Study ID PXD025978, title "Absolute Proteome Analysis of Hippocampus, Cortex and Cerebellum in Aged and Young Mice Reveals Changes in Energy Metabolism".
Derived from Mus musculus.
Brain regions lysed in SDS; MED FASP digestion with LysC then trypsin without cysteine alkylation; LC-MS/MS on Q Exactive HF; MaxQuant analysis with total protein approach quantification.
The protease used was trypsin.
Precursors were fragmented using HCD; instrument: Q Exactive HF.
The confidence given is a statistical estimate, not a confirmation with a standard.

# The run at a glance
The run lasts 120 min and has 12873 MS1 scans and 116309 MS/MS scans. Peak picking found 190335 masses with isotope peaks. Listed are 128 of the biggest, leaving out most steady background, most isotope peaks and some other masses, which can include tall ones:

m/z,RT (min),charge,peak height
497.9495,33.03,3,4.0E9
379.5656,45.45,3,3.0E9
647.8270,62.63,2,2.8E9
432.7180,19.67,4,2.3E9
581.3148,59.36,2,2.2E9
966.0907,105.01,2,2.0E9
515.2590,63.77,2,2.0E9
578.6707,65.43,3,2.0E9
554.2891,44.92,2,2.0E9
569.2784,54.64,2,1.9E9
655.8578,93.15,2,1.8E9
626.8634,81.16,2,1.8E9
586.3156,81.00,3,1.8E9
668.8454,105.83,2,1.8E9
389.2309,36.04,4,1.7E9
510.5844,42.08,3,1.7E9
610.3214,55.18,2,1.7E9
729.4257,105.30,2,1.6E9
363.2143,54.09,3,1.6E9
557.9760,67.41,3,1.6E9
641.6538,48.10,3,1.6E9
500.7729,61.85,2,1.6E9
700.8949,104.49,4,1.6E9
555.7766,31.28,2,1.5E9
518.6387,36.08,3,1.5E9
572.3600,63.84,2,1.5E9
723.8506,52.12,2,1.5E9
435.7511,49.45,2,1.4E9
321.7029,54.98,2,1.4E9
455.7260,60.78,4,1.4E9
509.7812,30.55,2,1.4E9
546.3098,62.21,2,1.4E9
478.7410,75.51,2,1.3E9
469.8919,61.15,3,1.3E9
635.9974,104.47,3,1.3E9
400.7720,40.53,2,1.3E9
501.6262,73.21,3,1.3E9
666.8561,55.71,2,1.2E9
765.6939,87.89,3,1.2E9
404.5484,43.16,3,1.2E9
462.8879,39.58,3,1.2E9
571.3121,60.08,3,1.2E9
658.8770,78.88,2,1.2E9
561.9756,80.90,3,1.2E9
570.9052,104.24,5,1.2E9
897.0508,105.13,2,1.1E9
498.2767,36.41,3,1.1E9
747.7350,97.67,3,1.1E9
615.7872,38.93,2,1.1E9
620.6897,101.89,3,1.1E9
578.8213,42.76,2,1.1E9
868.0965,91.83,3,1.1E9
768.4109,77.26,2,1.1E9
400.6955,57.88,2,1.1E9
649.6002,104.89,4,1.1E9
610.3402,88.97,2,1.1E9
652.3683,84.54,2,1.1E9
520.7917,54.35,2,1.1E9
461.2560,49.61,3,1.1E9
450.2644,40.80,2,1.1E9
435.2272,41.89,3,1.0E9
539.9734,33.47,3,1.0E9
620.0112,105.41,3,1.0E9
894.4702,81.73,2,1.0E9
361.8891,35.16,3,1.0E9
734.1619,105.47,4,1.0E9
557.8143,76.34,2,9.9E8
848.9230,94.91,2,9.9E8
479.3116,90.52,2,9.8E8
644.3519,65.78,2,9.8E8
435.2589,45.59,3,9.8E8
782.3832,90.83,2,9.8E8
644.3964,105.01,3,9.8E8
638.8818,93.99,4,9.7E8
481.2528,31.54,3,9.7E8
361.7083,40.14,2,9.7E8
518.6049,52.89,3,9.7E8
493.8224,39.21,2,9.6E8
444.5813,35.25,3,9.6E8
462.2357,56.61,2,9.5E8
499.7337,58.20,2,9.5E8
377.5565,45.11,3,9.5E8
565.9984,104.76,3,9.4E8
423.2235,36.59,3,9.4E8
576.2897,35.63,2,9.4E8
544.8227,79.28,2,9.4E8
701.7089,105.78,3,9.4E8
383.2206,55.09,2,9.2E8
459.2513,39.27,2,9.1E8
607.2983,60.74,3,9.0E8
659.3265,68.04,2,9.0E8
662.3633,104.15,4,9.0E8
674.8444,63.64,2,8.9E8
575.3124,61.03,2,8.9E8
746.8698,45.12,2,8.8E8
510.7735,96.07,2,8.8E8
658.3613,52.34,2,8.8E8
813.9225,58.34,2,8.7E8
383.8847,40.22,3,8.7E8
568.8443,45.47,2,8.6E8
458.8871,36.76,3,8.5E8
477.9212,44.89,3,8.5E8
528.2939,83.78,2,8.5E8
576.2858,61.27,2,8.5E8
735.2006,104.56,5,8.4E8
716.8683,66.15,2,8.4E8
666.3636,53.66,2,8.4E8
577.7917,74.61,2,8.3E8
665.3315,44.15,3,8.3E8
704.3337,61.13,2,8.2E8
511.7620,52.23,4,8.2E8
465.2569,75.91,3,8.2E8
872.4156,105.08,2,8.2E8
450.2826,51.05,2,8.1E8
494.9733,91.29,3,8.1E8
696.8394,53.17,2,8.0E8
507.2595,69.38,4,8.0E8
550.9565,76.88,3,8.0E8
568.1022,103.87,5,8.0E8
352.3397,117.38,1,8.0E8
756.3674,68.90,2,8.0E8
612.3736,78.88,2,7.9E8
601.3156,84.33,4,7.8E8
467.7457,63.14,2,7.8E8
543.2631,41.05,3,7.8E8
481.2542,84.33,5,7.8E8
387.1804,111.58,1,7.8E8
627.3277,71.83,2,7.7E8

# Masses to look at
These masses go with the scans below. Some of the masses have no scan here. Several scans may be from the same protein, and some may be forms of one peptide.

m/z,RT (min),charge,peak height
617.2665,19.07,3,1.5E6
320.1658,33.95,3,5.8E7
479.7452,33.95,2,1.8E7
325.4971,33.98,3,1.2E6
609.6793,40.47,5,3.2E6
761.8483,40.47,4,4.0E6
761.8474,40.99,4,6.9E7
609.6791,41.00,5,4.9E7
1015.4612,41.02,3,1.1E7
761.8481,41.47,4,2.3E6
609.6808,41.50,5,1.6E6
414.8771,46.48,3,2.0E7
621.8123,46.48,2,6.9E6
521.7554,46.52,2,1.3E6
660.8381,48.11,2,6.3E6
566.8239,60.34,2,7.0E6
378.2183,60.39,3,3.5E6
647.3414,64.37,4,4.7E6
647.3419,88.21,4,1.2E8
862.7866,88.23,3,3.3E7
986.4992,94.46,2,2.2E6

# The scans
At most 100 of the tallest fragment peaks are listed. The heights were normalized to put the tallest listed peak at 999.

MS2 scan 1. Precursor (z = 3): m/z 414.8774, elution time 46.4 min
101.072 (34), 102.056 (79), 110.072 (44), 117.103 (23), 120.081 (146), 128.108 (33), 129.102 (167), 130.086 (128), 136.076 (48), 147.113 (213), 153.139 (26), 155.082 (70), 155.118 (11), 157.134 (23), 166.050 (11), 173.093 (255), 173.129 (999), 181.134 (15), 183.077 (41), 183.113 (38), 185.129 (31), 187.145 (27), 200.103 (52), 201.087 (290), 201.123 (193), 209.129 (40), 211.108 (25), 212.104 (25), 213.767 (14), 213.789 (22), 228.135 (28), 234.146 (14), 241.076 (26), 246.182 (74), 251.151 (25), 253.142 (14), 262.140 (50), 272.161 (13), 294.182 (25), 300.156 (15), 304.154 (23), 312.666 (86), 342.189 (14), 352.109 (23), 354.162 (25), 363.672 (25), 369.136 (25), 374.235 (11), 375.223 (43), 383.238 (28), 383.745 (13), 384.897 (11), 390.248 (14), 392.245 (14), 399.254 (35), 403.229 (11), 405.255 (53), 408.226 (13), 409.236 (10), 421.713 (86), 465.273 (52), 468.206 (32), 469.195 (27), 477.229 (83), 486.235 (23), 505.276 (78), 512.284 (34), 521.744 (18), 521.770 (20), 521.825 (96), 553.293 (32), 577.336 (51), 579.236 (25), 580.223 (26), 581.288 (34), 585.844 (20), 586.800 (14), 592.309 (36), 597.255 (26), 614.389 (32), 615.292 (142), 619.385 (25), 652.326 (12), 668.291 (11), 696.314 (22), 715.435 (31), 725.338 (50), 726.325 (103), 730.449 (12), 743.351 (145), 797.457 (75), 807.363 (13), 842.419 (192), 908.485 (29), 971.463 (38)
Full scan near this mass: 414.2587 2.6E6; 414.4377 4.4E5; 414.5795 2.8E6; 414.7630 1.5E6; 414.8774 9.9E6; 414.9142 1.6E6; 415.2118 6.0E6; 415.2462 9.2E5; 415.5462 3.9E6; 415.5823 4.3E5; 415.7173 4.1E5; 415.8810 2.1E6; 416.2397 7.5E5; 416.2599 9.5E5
Peak annotations:
147.11,y_1
262.14,y_2
375.22,y_3
512.28,y_4
615.29,y_5
743.35,y_6
842.42,y_7
421.71,y_7²⁺
971.46,y_8
486.24,y_8²⁺
201.12,b_2
272.16,b_3
129.10,y_1-H2O
130.09,y_1-NH3
725.34,y_6-H2O
726.33,y_6-NH3
477.23,y_8-H2O²⁺
183.11,b_2-H2O
173.13,a_2
157.13,int. LA-CO
173.09,int. AE-CO
183.08,int. AE-H2O
185.13,int. LA
201.09,int. AE
228.14,int. VQ
241.08,int. CH
251.15,int. HL
300.16,int. AEV
354.16,int. CHL
369.14,int. QCH
468.21,int. VQCH
101.07,immonium Q
102.06,immonium E
110.07,immonium H
Match: SLAEVQCHLDK (secure)
Protein: Inositol 1,4,5-trisphosphate-gated calcium channel ITPR1 (Itpr1, P11881)

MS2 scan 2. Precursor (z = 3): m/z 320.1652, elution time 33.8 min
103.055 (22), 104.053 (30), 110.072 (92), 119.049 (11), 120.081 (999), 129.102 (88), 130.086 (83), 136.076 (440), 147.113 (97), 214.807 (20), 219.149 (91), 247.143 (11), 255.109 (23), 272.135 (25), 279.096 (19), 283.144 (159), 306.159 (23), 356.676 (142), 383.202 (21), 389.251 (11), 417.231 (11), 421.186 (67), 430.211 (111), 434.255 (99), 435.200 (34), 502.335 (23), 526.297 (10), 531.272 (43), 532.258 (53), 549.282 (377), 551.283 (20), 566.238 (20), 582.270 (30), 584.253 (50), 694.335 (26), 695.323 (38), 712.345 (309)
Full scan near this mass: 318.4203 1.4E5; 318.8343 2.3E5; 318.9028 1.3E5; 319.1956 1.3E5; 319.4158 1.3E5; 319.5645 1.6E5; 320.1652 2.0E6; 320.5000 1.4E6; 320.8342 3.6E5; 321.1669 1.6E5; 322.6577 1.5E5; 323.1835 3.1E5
Peak annotations:
147.11,y_1
434.26,y_3
549.28,y_4
712.35,y_5
356.68,y_5²⁺
430.21,y_6²⁺
247.14,b_2
129.10,y_1-H2O
130.09,y_1-NH3
417.23,y_3-NH3
531.27,y_4-H2O
532.26,y_4-NH3
694.34,y_5-H2O
695.32,y_5-NH3
219.15,a_2
272.14,int. DR
279.10,int. YD
435.20,int. YDR
566.24,int. YDRM
582.27,int. FYDR
104.05,immonium M
120.08,immonium F
136.08,immonium Y
Match: VFYDRMK (secure)
Protein: Inositol 1,4,5-trisphosphate-gated calcium channel ITPR1 (Itpr1, P11881)

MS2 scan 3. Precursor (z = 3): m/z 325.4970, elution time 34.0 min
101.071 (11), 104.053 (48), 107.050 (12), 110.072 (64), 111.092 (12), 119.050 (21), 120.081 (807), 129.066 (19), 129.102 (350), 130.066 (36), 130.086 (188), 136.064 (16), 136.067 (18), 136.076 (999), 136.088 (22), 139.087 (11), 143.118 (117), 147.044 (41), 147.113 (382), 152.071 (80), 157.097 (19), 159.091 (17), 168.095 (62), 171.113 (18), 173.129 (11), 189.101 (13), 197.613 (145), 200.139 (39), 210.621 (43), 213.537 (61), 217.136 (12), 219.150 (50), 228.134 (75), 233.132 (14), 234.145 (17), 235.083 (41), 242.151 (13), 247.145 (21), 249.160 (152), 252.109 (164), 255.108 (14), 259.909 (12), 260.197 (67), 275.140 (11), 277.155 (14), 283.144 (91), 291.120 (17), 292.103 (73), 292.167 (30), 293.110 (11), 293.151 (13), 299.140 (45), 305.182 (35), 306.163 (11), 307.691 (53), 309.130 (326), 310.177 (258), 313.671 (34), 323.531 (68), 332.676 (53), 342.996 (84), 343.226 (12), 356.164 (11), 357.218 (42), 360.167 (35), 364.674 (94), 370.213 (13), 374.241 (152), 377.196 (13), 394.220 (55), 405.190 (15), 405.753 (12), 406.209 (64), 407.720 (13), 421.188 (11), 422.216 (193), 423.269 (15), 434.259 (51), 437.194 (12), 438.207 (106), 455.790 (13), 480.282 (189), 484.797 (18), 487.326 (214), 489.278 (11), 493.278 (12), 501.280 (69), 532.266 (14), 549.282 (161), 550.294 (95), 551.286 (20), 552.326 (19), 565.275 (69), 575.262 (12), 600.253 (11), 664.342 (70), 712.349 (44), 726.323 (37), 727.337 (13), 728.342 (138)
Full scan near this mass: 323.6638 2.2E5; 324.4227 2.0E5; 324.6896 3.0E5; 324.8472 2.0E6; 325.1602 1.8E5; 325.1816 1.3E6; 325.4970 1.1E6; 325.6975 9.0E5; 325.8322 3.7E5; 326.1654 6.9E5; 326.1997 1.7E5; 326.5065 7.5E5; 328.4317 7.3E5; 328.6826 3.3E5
Relative to scan 2, the neutral mass is about 16.00 Da heavier. Recurring here: scan 2's b_2 and y_1. Moved by the same mass, divided by the ion's charge: scan 2's y_4 to 565.28, y_5 to 728.34, y_5²⁺ to 364.67, y_6²⁺ to 438.21.
Peak annotations:
147.11,y_1
565.28,y_4
283.14,y_4²⁺
728.34,y_5
364.67,y_5²⁺
438.21,y_6²⁺
247.15,b_2
129.10,y_1-H2O
130.09,y_1-NH3
501.28,y_4-CH4SO
664.34,y_5-CH4SO
332.68,y_5-CH4SO²⁺
356.16,y_5-NH3²⁺
406.21,y_6-CH4SO²⁺
219.15,a_2
104.05,immonium M
120.08,immonium F
136.08,immonium Y
Match: VFYDRM(ox)K (probable)
Protein: Inositol 1,4,5-trisphosphate-gated calcium channel ITPR1 (Itpr1, P11881)

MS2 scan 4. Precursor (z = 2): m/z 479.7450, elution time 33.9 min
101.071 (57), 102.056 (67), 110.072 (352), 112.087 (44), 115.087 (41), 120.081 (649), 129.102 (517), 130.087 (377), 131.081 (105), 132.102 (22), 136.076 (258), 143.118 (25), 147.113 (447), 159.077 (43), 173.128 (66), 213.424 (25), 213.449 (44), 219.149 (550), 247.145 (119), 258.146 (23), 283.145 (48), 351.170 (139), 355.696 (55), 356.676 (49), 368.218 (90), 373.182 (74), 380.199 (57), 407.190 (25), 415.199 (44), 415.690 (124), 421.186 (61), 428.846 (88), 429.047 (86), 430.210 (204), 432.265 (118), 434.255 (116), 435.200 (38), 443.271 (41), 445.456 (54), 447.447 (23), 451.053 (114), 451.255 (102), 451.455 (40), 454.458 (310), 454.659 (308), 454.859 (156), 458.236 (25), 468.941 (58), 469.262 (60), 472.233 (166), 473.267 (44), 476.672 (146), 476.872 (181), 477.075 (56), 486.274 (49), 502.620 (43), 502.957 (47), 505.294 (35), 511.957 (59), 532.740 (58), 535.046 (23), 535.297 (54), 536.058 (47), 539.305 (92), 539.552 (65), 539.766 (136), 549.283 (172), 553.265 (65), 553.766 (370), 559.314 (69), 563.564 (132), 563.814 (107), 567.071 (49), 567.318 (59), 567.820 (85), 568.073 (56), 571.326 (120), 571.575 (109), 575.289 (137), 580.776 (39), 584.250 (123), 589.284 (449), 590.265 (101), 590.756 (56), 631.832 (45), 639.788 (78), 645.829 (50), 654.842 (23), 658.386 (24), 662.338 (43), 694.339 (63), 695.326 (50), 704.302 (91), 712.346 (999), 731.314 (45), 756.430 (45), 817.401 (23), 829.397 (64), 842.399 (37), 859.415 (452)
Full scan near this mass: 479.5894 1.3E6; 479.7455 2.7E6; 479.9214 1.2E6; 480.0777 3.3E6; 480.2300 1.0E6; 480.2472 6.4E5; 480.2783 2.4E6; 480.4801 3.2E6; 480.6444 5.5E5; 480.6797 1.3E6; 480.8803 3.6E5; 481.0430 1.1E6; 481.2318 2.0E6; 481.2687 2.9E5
Same neutral mass as scan 2, at another charge and at about the same time. Shared peaks include that scan's b_2, y_1, y_3, y_4, y_5, y_5²⁺ and y_6²⁺.
Peak annotations:
147.11,y_1
434.26,y_3
549.28,y_4
712.35,y_5
356.68,y_5²⁺
859.42,y_6
430.21,y_6²⁺
247.15,b_2
129.10,y_1-H2O
130.09,y_1-NH3
694.34,y_5-H2O
219.15,a_2
435.20,int. YDR
112.09,immonium R-NH3
120.08,immonium F
136.08,immonium Y
Match: VFYDRMK (secure)
Protein: Inositol 1,4,5-trisphosphate-gated calcium channel ITPR1 (Itpr1, P11881)

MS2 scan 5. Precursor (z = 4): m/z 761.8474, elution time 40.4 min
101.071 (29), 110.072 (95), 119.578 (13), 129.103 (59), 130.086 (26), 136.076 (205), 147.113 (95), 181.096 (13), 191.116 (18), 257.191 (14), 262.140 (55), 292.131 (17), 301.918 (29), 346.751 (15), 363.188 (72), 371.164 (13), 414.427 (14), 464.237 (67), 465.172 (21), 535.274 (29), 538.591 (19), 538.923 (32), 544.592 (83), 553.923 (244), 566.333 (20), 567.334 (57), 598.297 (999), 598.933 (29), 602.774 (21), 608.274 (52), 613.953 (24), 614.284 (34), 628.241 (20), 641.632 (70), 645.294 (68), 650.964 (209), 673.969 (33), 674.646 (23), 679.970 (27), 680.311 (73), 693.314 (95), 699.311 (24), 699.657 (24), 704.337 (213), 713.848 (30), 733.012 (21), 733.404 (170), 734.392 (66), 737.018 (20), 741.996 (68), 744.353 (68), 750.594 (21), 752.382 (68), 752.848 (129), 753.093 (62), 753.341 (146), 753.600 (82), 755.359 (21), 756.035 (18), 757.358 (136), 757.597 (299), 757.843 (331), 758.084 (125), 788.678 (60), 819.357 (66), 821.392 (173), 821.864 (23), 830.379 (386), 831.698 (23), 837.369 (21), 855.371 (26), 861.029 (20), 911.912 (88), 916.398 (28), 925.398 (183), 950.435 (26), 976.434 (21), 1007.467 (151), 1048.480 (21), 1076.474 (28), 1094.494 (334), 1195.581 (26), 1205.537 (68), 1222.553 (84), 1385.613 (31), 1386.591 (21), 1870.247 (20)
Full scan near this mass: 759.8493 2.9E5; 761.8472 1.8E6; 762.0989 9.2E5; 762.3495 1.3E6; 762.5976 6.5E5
Peak annotations:
147.11,y_1
262.14,y_2
363.19,y_3
464.24,y_4
535.27,y_5
821.39,y_8
950.44,y_9
1007.47,y_10
1094.49,y_11
1222.55,y_12
1385.61,y_13
693.31,y_13²⁺
819.36,y_15²⁺
925.40,y_17²⁺
1195.58,b_10
598.30,b_10²⁺
704.34,b_12²⁺
830.38,b_14²⁺
553.92,b_14³⁺
911.91,b_15²⁺
608.27,b_15³⁺
650.96,b_16³⁺
679.97,b_17³⁺
742.00,b_19³⁺
837.37,b_22³⁺
129.10,y_1-H2O
130.09,y_1-NH3
1205.54,y_12-NH3
602.77,y_12-H2O²⁺
916.40,y_17-H2O²⁺
752.85,b_13-H2O²⁺
753.34,b_13-NH3²⁺
821.86,b_14-NH3²⁺
191.12,a_2
757.60,p-NH3⁴⁺
292.13,int. YQ
465.17,int. PDDH
628.24,int. PDDHY
101.07,immonium Q
110.07,immonium H
136.08,immonium Y
757.84,p-NH3⁴⁺ iso1
Match: AFTTFRREADPDDHYQSGEGTQATTDK (secure)
Protein: Inositol 1,4,5-trisphosphate-gated calcium channel ITPR1 (Itpr1, P11881)

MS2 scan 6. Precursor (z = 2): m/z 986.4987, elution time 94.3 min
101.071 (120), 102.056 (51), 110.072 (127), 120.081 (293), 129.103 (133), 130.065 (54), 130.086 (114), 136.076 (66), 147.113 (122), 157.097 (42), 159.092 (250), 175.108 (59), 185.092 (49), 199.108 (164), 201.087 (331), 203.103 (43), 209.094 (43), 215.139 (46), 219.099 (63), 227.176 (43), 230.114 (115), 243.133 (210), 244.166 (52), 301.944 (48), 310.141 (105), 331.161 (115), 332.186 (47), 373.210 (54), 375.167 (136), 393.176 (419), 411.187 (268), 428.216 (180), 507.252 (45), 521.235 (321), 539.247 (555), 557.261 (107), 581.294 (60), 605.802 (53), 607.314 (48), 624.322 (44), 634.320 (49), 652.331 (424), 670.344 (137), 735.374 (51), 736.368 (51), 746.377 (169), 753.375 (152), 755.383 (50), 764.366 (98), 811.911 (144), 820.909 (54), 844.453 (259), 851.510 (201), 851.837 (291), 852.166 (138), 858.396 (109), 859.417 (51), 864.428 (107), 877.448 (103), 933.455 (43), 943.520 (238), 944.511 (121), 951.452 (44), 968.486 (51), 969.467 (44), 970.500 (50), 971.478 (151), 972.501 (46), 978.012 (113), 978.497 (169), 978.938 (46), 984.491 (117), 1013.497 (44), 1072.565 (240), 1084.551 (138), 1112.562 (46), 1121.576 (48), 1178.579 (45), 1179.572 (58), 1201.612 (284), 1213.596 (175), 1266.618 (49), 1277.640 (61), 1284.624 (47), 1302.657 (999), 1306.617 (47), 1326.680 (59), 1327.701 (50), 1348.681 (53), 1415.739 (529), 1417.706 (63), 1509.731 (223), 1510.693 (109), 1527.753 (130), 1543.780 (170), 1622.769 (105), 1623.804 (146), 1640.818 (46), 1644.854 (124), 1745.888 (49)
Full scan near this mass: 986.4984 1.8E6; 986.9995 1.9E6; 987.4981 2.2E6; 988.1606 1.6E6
Peak annotations:
219.10,y_2
332.19,y_3
844.45,y_7
943.52,y_8
1072.57,y_9
1201.61,y_10
1302.66,y_11
1415.74,y_12
1543.78,y_13
1644.85,y_14
1745.89,y_15
557.26,b_5
670.34,b_6
1284.62,b_11
1527.75,b_13
764.37,b_13²⁺
1640.82,b_14
820.91,b_14²⁺
877.45,b_15²⁺
201.09,y_2-H2O
864.43,y_15-H2O²⁺
209.09,b_2-H2O
310.14,b_3-H2O
411.19,b_4-H2O
539.25,b_5-H2O
652.33,b_6-H2O
753.38,b_7-H2O
1266.62,b_11-H2O
634.32,b_11-NH3²⁺
1509.73,b_13-H2O
1510.69,b_13-NH3
1623.80,b_14-NH3
811.91,b_14-H2O²⁺
933.46,b_16-NH3²⁺
102.06,a_1
199.11,a_2
175.11,int. TT-CO
185.09,int. TT-H2O
203.10,int. TT
215.14,int. IT
227.18,int. LL
230.11,int. TQ
243.13,int. LE
331.16,int. TTQ
428.22,int. PTTQ
101.07,immonium Q
Match: EPTTQITEEVRDQLLEA (secure)
Protein: Inositol 1,4,5-trisphosphate-gated calcium channel ITPR1 (Itpr1, P11881)

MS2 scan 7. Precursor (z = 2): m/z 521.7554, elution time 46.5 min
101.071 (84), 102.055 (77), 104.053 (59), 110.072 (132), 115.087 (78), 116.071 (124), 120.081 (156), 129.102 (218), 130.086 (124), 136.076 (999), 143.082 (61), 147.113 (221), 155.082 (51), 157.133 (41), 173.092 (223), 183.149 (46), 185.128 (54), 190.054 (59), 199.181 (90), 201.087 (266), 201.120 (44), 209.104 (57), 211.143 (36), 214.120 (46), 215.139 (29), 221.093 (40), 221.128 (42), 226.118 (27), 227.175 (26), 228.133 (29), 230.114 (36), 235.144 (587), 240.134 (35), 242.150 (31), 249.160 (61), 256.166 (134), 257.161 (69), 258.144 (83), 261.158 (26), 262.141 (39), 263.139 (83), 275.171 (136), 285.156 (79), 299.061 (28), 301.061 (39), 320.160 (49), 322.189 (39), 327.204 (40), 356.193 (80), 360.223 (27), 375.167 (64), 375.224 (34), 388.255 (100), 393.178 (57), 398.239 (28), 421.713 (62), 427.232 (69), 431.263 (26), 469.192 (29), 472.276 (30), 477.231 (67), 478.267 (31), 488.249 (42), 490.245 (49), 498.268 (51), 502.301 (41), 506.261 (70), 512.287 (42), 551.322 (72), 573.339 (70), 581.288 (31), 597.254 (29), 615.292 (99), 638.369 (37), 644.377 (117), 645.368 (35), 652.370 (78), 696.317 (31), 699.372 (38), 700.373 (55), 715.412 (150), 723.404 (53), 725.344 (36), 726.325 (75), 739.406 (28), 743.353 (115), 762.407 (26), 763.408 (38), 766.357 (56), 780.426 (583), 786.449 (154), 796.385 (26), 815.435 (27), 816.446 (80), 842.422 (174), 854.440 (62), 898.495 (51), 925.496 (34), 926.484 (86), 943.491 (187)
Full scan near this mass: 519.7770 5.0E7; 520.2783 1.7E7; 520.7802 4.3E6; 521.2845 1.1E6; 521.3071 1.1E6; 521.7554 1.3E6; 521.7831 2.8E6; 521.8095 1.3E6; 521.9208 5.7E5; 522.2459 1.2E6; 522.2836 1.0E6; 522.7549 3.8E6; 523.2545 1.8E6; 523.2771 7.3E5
Compared with scan 1, this peptide measures about 200.11 Da lighter. The peaks in common include scan 1's y_1, y_2, y_3, y_4, y_5, y_6, y_7 and y_7²⁺.
Peak annotations:
147.11,y_1
262.14,y_2
375.22,y_3
512.29,y_4
615.29,y_5
743.35,y_6
842.42,y_7
421.71,y_7²⁺
201.09,b_2
129.10,y_1-H2O
130.09,y_1-NH3
725.34,y_6-H2O
726.33,y_6-NH3
477.23,y_8-H2O²⁺
173.09,a_2
101.07,immonium Q
102.06,immonium E
110.07,immonium H
Match: AEVQCHLDK (secure)
Protein: Inositol 1,4,5-trisphosphate-gated calcium channel ITPR1 (Itpr1, P11881)

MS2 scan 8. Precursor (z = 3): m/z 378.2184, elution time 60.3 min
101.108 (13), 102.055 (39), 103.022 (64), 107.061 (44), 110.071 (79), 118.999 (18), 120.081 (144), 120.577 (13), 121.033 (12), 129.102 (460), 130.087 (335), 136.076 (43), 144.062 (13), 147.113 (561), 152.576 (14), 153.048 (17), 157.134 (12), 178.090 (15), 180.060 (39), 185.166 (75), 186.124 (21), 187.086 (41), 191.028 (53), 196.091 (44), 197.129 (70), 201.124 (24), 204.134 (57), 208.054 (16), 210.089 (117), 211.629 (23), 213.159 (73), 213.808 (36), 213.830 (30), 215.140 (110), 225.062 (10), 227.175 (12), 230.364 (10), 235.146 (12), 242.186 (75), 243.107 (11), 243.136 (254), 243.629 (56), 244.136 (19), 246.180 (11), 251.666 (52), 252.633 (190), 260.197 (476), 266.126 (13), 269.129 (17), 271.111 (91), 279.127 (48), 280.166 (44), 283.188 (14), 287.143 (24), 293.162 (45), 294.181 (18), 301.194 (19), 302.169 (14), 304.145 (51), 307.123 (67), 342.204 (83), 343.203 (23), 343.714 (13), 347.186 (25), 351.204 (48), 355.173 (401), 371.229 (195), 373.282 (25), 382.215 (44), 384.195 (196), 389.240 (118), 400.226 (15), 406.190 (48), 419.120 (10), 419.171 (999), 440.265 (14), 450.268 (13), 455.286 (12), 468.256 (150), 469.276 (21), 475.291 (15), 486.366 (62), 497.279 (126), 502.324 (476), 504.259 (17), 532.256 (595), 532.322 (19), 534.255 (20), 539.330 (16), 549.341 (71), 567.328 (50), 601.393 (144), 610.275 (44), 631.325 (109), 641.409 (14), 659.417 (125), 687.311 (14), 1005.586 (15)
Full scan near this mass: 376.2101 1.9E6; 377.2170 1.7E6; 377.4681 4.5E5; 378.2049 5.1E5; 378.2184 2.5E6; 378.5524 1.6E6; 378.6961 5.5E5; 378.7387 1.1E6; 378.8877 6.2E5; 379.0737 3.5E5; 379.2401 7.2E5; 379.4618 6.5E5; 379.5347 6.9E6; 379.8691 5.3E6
Peak annotations:
147.11,y_1
260.20,y_2
389.24,y_3
502.32,y_4
251.67,y_4²⁺
601.39,y_5
304.15,b_2
152.58,b_2²⁺
419.17,b_3
210.09,b_3²⁺
532.26,b_4
631.33,b_5
129.10,y_1-H2O
130.09,y_1-NH3
242.19,y_2-H2O
371.23,y_3-H2O
144.06,b_2-NH3²⁺
355.17,b_3-CH4SO
468.26,b_4-CH4SO
567.33,b_5-CH4SO
504.26,a_4
185.17,int. LV-CO
213.16,int. LV
215.14,int. LE-CO
243.14,int. LE
342.20,int. VLE
455.29,int. LVLE
101.11,immonium K
102.06,immonium E
Match: RM(ox)DLVLELK (secure)
Protein: Inositol 1,4,5-trisphosphate-gated calcium channel ITPR1 (Itpr1, P11881)

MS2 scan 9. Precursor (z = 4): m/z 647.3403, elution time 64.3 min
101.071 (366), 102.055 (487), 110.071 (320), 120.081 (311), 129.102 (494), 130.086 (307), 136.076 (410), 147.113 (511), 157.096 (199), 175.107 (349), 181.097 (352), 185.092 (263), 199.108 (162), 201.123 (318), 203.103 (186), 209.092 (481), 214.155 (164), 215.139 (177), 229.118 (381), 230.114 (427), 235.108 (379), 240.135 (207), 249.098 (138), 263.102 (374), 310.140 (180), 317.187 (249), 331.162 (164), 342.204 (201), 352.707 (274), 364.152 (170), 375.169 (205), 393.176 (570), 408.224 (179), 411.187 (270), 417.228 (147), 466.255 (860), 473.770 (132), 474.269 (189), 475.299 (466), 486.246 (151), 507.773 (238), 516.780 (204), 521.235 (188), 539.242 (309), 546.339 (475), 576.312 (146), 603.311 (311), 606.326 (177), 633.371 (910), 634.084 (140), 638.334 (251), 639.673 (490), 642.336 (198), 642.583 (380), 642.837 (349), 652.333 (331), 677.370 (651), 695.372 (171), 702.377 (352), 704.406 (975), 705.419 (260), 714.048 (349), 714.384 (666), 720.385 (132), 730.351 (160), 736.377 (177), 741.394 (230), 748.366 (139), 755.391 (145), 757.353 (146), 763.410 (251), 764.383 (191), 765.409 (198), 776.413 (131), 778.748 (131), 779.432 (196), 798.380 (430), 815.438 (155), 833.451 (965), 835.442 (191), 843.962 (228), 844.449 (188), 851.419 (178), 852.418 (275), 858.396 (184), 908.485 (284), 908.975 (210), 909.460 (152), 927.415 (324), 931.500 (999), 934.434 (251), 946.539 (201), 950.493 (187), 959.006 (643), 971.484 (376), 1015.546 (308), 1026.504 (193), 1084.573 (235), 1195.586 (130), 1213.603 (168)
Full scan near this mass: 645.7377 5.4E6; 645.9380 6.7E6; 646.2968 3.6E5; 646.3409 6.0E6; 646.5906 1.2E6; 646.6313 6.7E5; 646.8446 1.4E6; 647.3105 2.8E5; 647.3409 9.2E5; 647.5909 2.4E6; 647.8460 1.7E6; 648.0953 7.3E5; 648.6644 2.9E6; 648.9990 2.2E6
Peak annotations:
147.11,y_1
475.30,y_4
546.34,y_5
633.37,y_6
317.19,y_6²⁺
704.41,y_7
352.71,y_7²⁺
833.45,y_8
417.23,y_8²⁺
946.54,y_9
473.77,y_9²⁺
843.96,y_15²⁺
908.49,y_16²⁺
959.01,y_17²⁺
639.67,y_17³⁺
1015.55,y_18²⁺
677.37,y_18³⁺
129.10,y_1-H2O
130.09,y_1-NH3
815.44,y_8-H2O
408.22,y_8-H2O²⁺
835.44,y_15-NH3²⁺
950.49,y_17-NH3²⁺
209.09,b_2-H2O
310.14,b_3-H2O
411.19,b_4-H2O
539.24,b_5-H2O
652.33,b_6-H2O
102.06,a_1
199.11,a_2
230.11,int. ASA
331.16,int. TTQ
101.07,immonium Q
Match: EPTTQITEEVRDQLLEASAATRK (secure)
Protein: Inositol 1,4,5-trisphosphate-gated calcium channel ITPR1 (Itpr1, P11881)

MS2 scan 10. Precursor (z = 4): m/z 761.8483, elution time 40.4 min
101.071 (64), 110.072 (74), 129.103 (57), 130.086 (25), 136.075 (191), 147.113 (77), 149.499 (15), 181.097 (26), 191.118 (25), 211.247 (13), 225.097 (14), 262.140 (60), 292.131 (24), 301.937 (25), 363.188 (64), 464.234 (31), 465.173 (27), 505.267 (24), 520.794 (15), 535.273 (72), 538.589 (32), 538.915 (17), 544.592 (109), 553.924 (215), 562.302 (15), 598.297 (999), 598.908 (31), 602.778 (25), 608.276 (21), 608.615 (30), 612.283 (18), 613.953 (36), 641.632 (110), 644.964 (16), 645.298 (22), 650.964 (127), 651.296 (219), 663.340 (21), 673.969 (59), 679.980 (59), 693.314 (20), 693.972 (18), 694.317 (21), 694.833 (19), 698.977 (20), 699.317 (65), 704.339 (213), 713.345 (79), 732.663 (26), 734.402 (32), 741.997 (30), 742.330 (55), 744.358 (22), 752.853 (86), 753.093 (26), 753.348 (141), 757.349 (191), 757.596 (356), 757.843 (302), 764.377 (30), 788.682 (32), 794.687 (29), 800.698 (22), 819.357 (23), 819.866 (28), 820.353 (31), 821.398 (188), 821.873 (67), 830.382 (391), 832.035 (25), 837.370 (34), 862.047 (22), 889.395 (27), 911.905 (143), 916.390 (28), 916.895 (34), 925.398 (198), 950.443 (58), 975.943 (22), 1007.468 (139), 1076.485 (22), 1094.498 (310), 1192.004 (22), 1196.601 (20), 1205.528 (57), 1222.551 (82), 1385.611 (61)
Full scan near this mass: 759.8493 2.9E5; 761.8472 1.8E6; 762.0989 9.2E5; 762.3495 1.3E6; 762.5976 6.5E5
Same precursor as scan 5 and at about the same time. Shared peaks include scan 5's y_9, y_10, y_11, y_12, y_13, y_13²⁺, y_15²⁺ and y_17²⁺.
Peak annotations:
147.11,y_1
262.14,y_2
363.19,y_3
464.23,y_4
535.27,y_5
663.34,y_6
764.38,y_7
821.40,y_8
950.44,y_9
1007.47,y_10
1094.50,y_11
1222.55,y_12
1385.61,y_13
693.31,y_13²⁺
819.36,y_15²⁺
925.40,y_17²⁺
505.27,b_8²⁺
598.30,b_10²⁺
704.34,b_12²⁺
830.38,b_14²⁺
553.92,b_14³⁺
911.91,b_15²⁺
608.28,b_15³⁺
975.94,b_16²⁺
650.96,b_16³⁺
679.98,b_17³⁺
698.98,b_18³⁺
742.00,b_19³⁺
794.69,b_21³⁺
837.37,b_22³⁺
129.10,y_1-H2O
130.09,y_1-NH3
1076.49,y_11-H2O
1205.53,y_12-NH3
602.78,y_12-H2O²⁺
916.39,y_17-H2O²⁺
752.85,b_13-H2O²⁺
821.87,b_14-NH3²⁺
191.12,a_2
757.35,p-H2O⁴⁺
757.60,p-NH3⁴⁺
292.13,int. YQ
465.17,int. PDDH
101.07,immonium Q
110.07,immonium H
136.08,immonium Y
608.62,b_15³⁺ iso1
651.30,b_16³⁺ iso1
742.33,b_19³⁺ iso1
757.84,p-NH3⁴⁺ iso1
819.87,y_15²⁺ iso1
916.90,y_17-H2O²⁺ iso1
Match: AFTTFRREADPDDHYQSGEGTQATTDK (secure)
Protein: Inositol 1,4,5-trisphosphate-gated calcium channel ITPR1 (Itpr1, P11881)

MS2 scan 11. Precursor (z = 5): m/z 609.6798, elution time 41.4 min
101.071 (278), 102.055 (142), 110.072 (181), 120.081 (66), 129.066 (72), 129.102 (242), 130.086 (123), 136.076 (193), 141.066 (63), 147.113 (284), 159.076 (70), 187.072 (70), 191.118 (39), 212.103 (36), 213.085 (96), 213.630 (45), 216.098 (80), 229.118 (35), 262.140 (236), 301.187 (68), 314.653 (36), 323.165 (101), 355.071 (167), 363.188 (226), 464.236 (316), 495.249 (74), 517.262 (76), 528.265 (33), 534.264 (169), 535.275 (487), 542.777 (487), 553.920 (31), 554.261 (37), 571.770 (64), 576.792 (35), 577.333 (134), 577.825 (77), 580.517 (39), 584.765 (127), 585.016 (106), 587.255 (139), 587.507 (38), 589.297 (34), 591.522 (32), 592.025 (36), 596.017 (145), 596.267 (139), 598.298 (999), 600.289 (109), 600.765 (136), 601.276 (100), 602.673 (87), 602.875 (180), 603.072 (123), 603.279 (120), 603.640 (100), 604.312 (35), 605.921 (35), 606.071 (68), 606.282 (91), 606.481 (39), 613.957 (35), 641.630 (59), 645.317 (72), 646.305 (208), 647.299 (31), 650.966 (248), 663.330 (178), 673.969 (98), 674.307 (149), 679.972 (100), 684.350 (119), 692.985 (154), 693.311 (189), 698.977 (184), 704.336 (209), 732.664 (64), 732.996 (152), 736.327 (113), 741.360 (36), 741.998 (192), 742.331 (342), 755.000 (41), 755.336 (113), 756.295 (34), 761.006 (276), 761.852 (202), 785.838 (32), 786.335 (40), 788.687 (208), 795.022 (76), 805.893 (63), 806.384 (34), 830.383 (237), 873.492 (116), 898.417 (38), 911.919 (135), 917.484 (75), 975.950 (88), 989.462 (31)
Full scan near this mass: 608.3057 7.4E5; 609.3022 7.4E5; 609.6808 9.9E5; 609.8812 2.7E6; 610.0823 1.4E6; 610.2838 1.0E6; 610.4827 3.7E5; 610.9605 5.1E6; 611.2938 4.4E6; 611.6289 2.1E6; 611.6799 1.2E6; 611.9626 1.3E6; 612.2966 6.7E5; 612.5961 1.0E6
The same neutral mass as scan 10, in a different charge state. Recurring here: that scan's b_19³⁺, y_1, y_2, y_3, y_4, y_5, y_6 and y_13²⁺.
Peak annotations:
147.11,y_1
262.14,y_2
363.19,y_3
464.24,y_4
535.28,y_5
663.33,y_6
693.31,y_13²⁺
598.30,b_10²⁺
704.34,b_12²⁺
761.85,b_13²⁺
830.38,b_14²⁺
553.92,b_14³⁺
911.92,b_15²⁺
975.95,b_16²⁺
650.97,b_16³⁺
679.97,b_17³⁺
698.98,b_18³⁺
742.00,b_19³⁺
761.01,b_20³⁺
129.10,y_1-H2O
130.09,y_1-NH3
517.26,y_5-H2O
645.32,y_6-H2O
646.31,y_6-NH3
323.17,y_6-H2O²⁺
989.46,y_10-H2O
603.28,y_12-NH3²⁺
589.30,b_10-H2O²⁺
191.12,a_2
606.07,p-H2O⁵⁺
606.28,p-NH3⁵⁺
141.07,int. GT-H2O
159.08,int. GT
187.07,int. AD
213.09,int. DP
216.10,int. QS
756.30,int. PDDHYQ
101.07,immonium Q
102.06,immonium E
110.07,immonium H
120.08,immonium F
136.08,immonium Y
606.48,p-NH3⁵⁺ iso1
742.33,b_19³⁺ iso1
Match: AFTTFRREADPDDHYQSGEGTQATTDK (secure)
Protein: Inositol 1,4,5-trisphosphate-gated calcium channel ITPR1 (Itpr1, P11881)

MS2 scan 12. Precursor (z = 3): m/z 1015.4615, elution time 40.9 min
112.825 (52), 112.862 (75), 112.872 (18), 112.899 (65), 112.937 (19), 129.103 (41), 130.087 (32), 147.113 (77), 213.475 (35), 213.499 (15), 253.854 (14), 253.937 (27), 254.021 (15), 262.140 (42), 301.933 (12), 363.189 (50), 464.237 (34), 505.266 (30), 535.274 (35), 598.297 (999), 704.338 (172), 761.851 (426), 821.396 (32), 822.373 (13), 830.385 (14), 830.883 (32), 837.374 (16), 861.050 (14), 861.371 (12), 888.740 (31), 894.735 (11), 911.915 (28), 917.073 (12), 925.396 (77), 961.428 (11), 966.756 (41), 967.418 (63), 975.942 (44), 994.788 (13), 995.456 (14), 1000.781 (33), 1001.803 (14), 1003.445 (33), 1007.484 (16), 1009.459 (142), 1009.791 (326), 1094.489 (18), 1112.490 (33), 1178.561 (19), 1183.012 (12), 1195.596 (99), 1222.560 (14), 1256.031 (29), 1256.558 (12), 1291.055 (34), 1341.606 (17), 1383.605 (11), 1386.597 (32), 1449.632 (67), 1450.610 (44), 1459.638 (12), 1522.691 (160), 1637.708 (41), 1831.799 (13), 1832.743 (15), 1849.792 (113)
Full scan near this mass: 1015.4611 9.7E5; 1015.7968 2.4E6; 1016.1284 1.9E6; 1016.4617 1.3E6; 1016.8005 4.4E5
The same neutral mass as scan 11, at another charge and at about the same time. Recurring here: that scan's b_14²⁺, b_15²⁺, b_16²⁺, y_1, y_2, y_3, y_4 and y_5.
Peak annotations:
147.11,y_1
262.14,y_2
363.19,y_3
464.24,y_4
535.27,y_5
821.40,y_8
1094.49,y_11
1222.56,y_12
1637.71,y_15
1849.79,y_17
925.40,y_17²⁺
505.27,b_8²⁺
1195.60,b_10
598.30,b_10²⁺
704.34,b_12²⁺
1522.69,b_13
761.85,b_13²⁺
830.39,b_14²⁺
911.92,b_15²⁺
975.94,b_16²⁺
1112.49,b_19²⁺
1341.61,b_24²⁺
1449.63,b_26²⁺
129.10,y_1-H2O
130.09,y_1-NH3
1831.80,y_17-H2O
1832.74,y_17-NH3
1178.56,b_10-NH3
967.42,b_16-NH3²⁺
1183.01,b_21-NH3²⁺
1383.61,b_25-NH3²⁺
1009.46,p-H2O³⁺
1009.79,p-NH3³⁺
Match: AFTTFRREADPDDHYQSGEGTQATTDK (secure)
Protein: Inositol 1,4,5-trisphosphate-gated calcium channel ITPR1 (Itpr1, P11881)

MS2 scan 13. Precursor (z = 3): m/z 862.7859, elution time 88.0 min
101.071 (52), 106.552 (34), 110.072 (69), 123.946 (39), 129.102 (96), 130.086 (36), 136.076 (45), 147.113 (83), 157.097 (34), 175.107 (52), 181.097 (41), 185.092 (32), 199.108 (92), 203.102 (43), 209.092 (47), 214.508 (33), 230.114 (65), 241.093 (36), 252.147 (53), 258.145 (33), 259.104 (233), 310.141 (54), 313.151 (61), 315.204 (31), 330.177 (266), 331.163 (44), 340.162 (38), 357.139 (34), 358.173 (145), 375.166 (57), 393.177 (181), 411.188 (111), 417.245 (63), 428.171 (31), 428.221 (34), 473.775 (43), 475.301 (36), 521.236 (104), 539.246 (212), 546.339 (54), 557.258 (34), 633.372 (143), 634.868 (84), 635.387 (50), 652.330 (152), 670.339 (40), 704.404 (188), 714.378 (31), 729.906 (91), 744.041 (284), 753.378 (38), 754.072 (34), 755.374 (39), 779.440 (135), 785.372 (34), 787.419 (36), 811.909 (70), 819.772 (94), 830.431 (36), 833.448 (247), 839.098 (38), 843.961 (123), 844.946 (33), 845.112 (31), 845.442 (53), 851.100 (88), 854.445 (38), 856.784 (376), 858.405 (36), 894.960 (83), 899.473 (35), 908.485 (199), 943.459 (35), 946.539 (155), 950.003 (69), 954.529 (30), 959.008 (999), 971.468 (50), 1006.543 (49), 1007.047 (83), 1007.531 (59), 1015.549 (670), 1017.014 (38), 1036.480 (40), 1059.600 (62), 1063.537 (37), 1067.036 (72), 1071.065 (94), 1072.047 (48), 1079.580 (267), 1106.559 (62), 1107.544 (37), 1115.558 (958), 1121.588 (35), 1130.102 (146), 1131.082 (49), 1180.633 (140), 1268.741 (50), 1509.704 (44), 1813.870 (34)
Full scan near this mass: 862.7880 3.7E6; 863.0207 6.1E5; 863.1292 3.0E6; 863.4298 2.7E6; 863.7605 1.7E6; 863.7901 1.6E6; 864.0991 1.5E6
Same neutral mass as scan 9, at another charge, but 24 min later. Shared peaks include scan 9's y_7, y_8, y_9, y_9²⁺, y_15²⁺, y_16²⁺, y_17²⁺ and y_18²⁺.
Peak annotations:
147.11,y_1
475.30,y_4
546.34,y_5
633.37,y_6
704.40,y_7
833.45,y_8
946.54,y_9
473.78,y_9²⁺
729.91,y_13²⁺
779.44,y_14²⁺
843.96,y_15²⁺
908.49,y_16²⁺
959.01,y_17²⁺
1015.55,y_18²⁺
1079.58,y_19²⁺
1130.10,y_20²⁺
1180.63,y_21²⁺
787.42,y_21³⁺
819.77,y_22³⁺
557.26,b_5
670.34,b_6
129.10,y_1-H2O
130.09,y_1-NH3
899.47,y_16-H2O²⁺
950.00,y_17-H2O²⁺
1006.54,y_18-H2O²⁺
1071.07,y_19-NH3²⁺
1121.59,y_20-NH3²⁺
209.09,b_2-H2O
310.14,b_3-H2O
411.19,b_4-H2O
539.25,b_5-H2O
652.33,b_6-H2O
753.38,b_7-H2O
811.91,b_14-H2O²⁺
199.11,a_2
856.78,p-H2O³⁺
175.11,int. TT-CO
185.09,int. TT-H2O
203.10,int. TT
230.11,int. TQ
313.15,int. TTQ-H2O
331.16,int. TTQ
101.07,immonium Q
1007.05,y_18-H2O²⁺ iso1
Match: EPTTQITEEVRDQLLEASAATRK (secure)
Protein: Inositol 1,4,5-trisphosphate-gated calcium channel ITPR1 (Itpr1, P11881)

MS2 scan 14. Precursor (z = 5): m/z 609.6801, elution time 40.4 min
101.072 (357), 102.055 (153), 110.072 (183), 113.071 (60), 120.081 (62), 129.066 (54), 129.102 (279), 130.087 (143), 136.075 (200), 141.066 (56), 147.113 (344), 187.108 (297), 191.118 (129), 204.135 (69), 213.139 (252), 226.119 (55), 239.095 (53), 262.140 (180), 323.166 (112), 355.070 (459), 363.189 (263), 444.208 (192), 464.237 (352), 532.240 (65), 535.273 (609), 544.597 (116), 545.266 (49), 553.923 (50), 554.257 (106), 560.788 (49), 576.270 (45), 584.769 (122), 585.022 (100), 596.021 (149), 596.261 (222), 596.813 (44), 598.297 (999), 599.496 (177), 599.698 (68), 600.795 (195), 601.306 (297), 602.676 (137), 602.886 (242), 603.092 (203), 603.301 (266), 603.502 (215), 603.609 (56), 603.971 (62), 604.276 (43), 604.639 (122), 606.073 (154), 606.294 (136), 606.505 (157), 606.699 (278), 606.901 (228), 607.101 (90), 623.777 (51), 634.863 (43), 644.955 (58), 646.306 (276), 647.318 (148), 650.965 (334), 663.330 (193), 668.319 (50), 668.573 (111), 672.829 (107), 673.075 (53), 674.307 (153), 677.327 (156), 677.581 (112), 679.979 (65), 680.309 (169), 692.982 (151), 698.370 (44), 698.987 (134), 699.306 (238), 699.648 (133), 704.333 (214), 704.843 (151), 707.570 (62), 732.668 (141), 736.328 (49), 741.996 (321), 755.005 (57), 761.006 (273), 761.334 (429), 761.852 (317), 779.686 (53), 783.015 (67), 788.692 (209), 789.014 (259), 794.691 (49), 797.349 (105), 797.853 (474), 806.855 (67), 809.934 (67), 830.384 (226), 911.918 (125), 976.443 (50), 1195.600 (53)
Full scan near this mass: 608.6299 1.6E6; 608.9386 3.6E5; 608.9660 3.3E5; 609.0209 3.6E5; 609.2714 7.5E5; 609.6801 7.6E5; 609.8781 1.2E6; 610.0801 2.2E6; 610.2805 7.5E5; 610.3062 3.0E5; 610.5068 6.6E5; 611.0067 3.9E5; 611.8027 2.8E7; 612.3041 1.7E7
Same neutral mass as scan 10, at another charge and at about the same time. Shared peaks include scan 10's b_19³⁺, b_21³⁺, y_1, y_2, y_3, y_4, y_5 and y_6.
Peak annotations:
147.11,y_1
262.14,y_2
363.19,y_3
464.24,y_4
535.27,y_5
663.33,y_6
1195.60,b_10
598.30,b_10²⁺
704.33,b_12²⁺
761.85,b_13²⁺
830.38,b_14²⁺
553.92,b_14³⁺
911.92,b_15²⁺
650.97,b_16³⁺
679.98,b_17³⁺
698.99,b_18³⁺
742.00,b_19³⁺
761.01,b_20³⁺
794.69,b_21³⁺
129.10,y_1-H2O
130.09,y_1-NH3
646.31,y_6-NH3
323.17,y_6-H2O²⁺
191.12,a_2
606.07,p-H2O⁵⁺
101.07,immonium Q
102.06,immonium E
110.07,immonium H
120.08,immonium F
136.08,immonium Y
761.33,b_20³⁺ iso1
Match: AFTTFRREADPDDHYQSGEGTQATTDK (secure)
Protein: Inositol 1,4,5-trisphosphate-gated calcium channel ITPR1 (Itpr1, P11881)

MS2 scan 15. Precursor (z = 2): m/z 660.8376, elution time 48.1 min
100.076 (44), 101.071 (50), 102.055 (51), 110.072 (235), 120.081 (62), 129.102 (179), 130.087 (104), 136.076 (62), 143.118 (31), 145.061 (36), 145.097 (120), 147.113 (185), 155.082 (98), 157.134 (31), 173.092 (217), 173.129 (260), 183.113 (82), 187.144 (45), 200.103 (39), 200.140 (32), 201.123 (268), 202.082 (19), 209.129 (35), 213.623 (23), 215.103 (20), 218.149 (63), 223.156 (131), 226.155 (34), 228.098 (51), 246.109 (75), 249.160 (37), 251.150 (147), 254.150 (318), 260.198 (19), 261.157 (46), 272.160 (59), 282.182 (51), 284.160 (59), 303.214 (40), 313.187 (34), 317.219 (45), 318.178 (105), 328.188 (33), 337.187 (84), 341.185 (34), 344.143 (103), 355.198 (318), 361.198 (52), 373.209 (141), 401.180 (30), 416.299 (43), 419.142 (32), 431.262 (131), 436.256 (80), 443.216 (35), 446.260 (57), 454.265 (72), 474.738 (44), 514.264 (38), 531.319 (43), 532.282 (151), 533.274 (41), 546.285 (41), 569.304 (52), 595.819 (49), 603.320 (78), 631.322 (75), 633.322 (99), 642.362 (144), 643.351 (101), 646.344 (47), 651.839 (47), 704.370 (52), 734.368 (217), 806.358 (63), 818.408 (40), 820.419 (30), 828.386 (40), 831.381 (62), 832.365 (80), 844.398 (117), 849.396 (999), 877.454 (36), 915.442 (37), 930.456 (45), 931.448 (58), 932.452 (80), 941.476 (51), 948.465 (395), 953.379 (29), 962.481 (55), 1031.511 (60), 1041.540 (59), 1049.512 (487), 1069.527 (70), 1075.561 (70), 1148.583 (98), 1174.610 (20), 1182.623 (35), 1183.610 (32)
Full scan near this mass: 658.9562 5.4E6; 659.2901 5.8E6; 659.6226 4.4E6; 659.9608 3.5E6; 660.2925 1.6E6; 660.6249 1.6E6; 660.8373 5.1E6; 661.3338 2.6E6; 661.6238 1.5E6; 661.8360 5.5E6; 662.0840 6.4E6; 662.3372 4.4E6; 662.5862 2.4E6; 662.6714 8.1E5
Peak annotations:
147.11,y_1
261.16,y_2
318.18,y_3
431.26,y_4
546.29,y_5
633.32,y_6
734.37,y_7
849.40,y_8
948.47,y_9
474.74,y_9²⁺
1049.51,y_10
1148.58,y_11
173.09,b_2
272.16,b_3
373.21,b_4
129.10,y_1-H2O
130.09,y_1-NH3
831.38,y_8-H2O
832.37,y_8-NH3
930.46,y_9-H2O
1031.51,y_10-H2O
155.08,b_2-H2O
254.15,b_3-H2O
355.20,b_4-H2O
454.27,b_5-H2O
145.10,a_2
173.13,int. TV-CO
183.11,int. TV-H2O
201.12,int. TV
215.10,int. VN(deam)
419.14,int. N(deam)TSD
Match: ATVTVN(deam)TSDLGNK (secure)
Protein: Inositol 1,4,5-trisphosphate-gated calcium channel ITPR1 (Itpr1, P11881)

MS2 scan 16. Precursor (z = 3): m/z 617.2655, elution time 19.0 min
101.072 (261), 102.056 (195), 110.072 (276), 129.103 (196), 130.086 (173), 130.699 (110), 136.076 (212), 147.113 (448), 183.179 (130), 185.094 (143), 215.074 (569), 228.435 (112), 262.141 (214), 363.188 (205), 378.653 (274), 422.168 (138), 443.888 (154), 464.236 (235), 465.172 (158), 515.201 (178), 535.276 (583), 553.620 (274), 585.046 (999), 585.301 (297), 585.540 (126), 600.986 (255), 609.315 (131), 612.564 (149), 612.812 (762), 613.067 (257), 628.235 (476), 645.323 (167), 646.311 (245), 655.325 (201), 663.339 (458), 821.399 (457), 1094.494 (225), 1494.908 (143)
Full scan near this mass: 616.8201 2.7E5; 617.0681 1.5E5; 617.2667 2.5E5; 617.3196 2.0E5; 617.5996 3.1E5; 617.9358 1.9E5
Against scan 5, this peptide measures about 1194.59 Da lighter. Shared peaks include that scan's y_1, y_2, y_3, y_4, y_5, y_8 and y_11.
Peak annotations:
147.11,y_1
262.14,y_2
363.19,y_3
464.24,y_4
535.28,y_5
663.34,y_6
821.40,y_8
1094.49,y_11
465.17,b_4
628.24,b_5
378.65,b_6²⁺
422.17,b_7²⁺
515.20,b_9²⁺
129.10,y_1-H2O
130.09,y_1-NH3
645.32,y_6-H2O
646.31,y_6-NH3
185.09,a_2
101.07,immonium Q
102.06,immonium E
110.07,immonium H
136.08,immonium Y
Match: PDDHYQSGEGTQATTDK (secure)
Protein: Inositol 1,4,5-trisphosphate-gated calcium channel ITPR1 (Itpr1, P11881)

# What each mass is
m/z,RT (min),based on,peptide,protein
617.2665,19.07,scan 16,PDDHYQSGEGTQATTDK,Itpr1
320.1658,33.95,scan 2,VFYDRMK,Itpr1
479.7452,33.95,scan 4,VFYDRMK,Itpr1
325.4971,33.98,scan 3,VFYDRM(ox)K,Itpr1
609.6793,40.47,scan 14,AFTTFRREADPDDHYQSGEGTQATTDK,Itpr1
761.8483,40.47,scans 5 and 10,AFTTFRREADPDDHYQSGEGTQATTDK,Itpr1
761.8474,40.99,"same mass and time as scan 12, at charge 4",AFTTFRREADPDDHYQSGEGTQATTDK,Itpr1
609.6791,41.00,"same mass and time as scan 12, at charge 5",AFTTFRREADPDDHYQSGEGTQATTDK,Itpr1
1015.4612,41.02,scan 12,AFTTFRREADPDDHYQSGEGTQATTDK,Itpr1
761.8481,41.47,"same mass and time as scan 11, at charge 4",AFTTFRREADPDDHYQSGEGTQATTDK,Itpr1
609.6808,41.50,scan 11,AFTTFRREADPDDHYQSGEGTQATTDK,Itpr1
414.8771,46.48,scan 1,SLAEVQCHLDK,Itpr1
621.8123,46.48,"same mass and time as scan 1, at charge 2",SLAEVQCHLDK,Itpr1
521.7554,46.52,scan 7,AEVQCHLDK,Itpr1
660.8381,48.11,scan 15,ATVTVN(deam)TSDLGNK,Itpr1
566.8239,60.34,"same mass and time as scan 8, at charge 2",RM(ox)DLVLELK,Itpr1
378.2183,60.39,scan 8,RM(ox)DLVLELK,Itpr1
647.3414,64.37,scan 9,EPTTQITEEVRDQLLEASAATRK,Itpr1
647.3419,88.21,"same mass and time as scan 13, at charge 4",EPTTQITEEVRDQLLEASAATRK,Itpr1
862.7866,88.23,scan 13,EPTTQITEEVRDQLLEASAATRK,Itpr1
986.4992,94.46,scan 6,EPTTQITEEVRDQLLEA,Itpr1

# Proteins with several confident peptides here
- Scans 1, 2, 3, 4, 5, 6, 7, 8, 9, 10, 11, 12, 13, 14, 15 and 16: 9 peptides of Inositol 1,4,5-trisphosphate-gated calcium channel ITPR1 (Itpr1, P11881). These scans cover residues 1790-1800, 1858-1864, 1872-1884, 1902-1951 and 2080-2088 of its 2749 residues.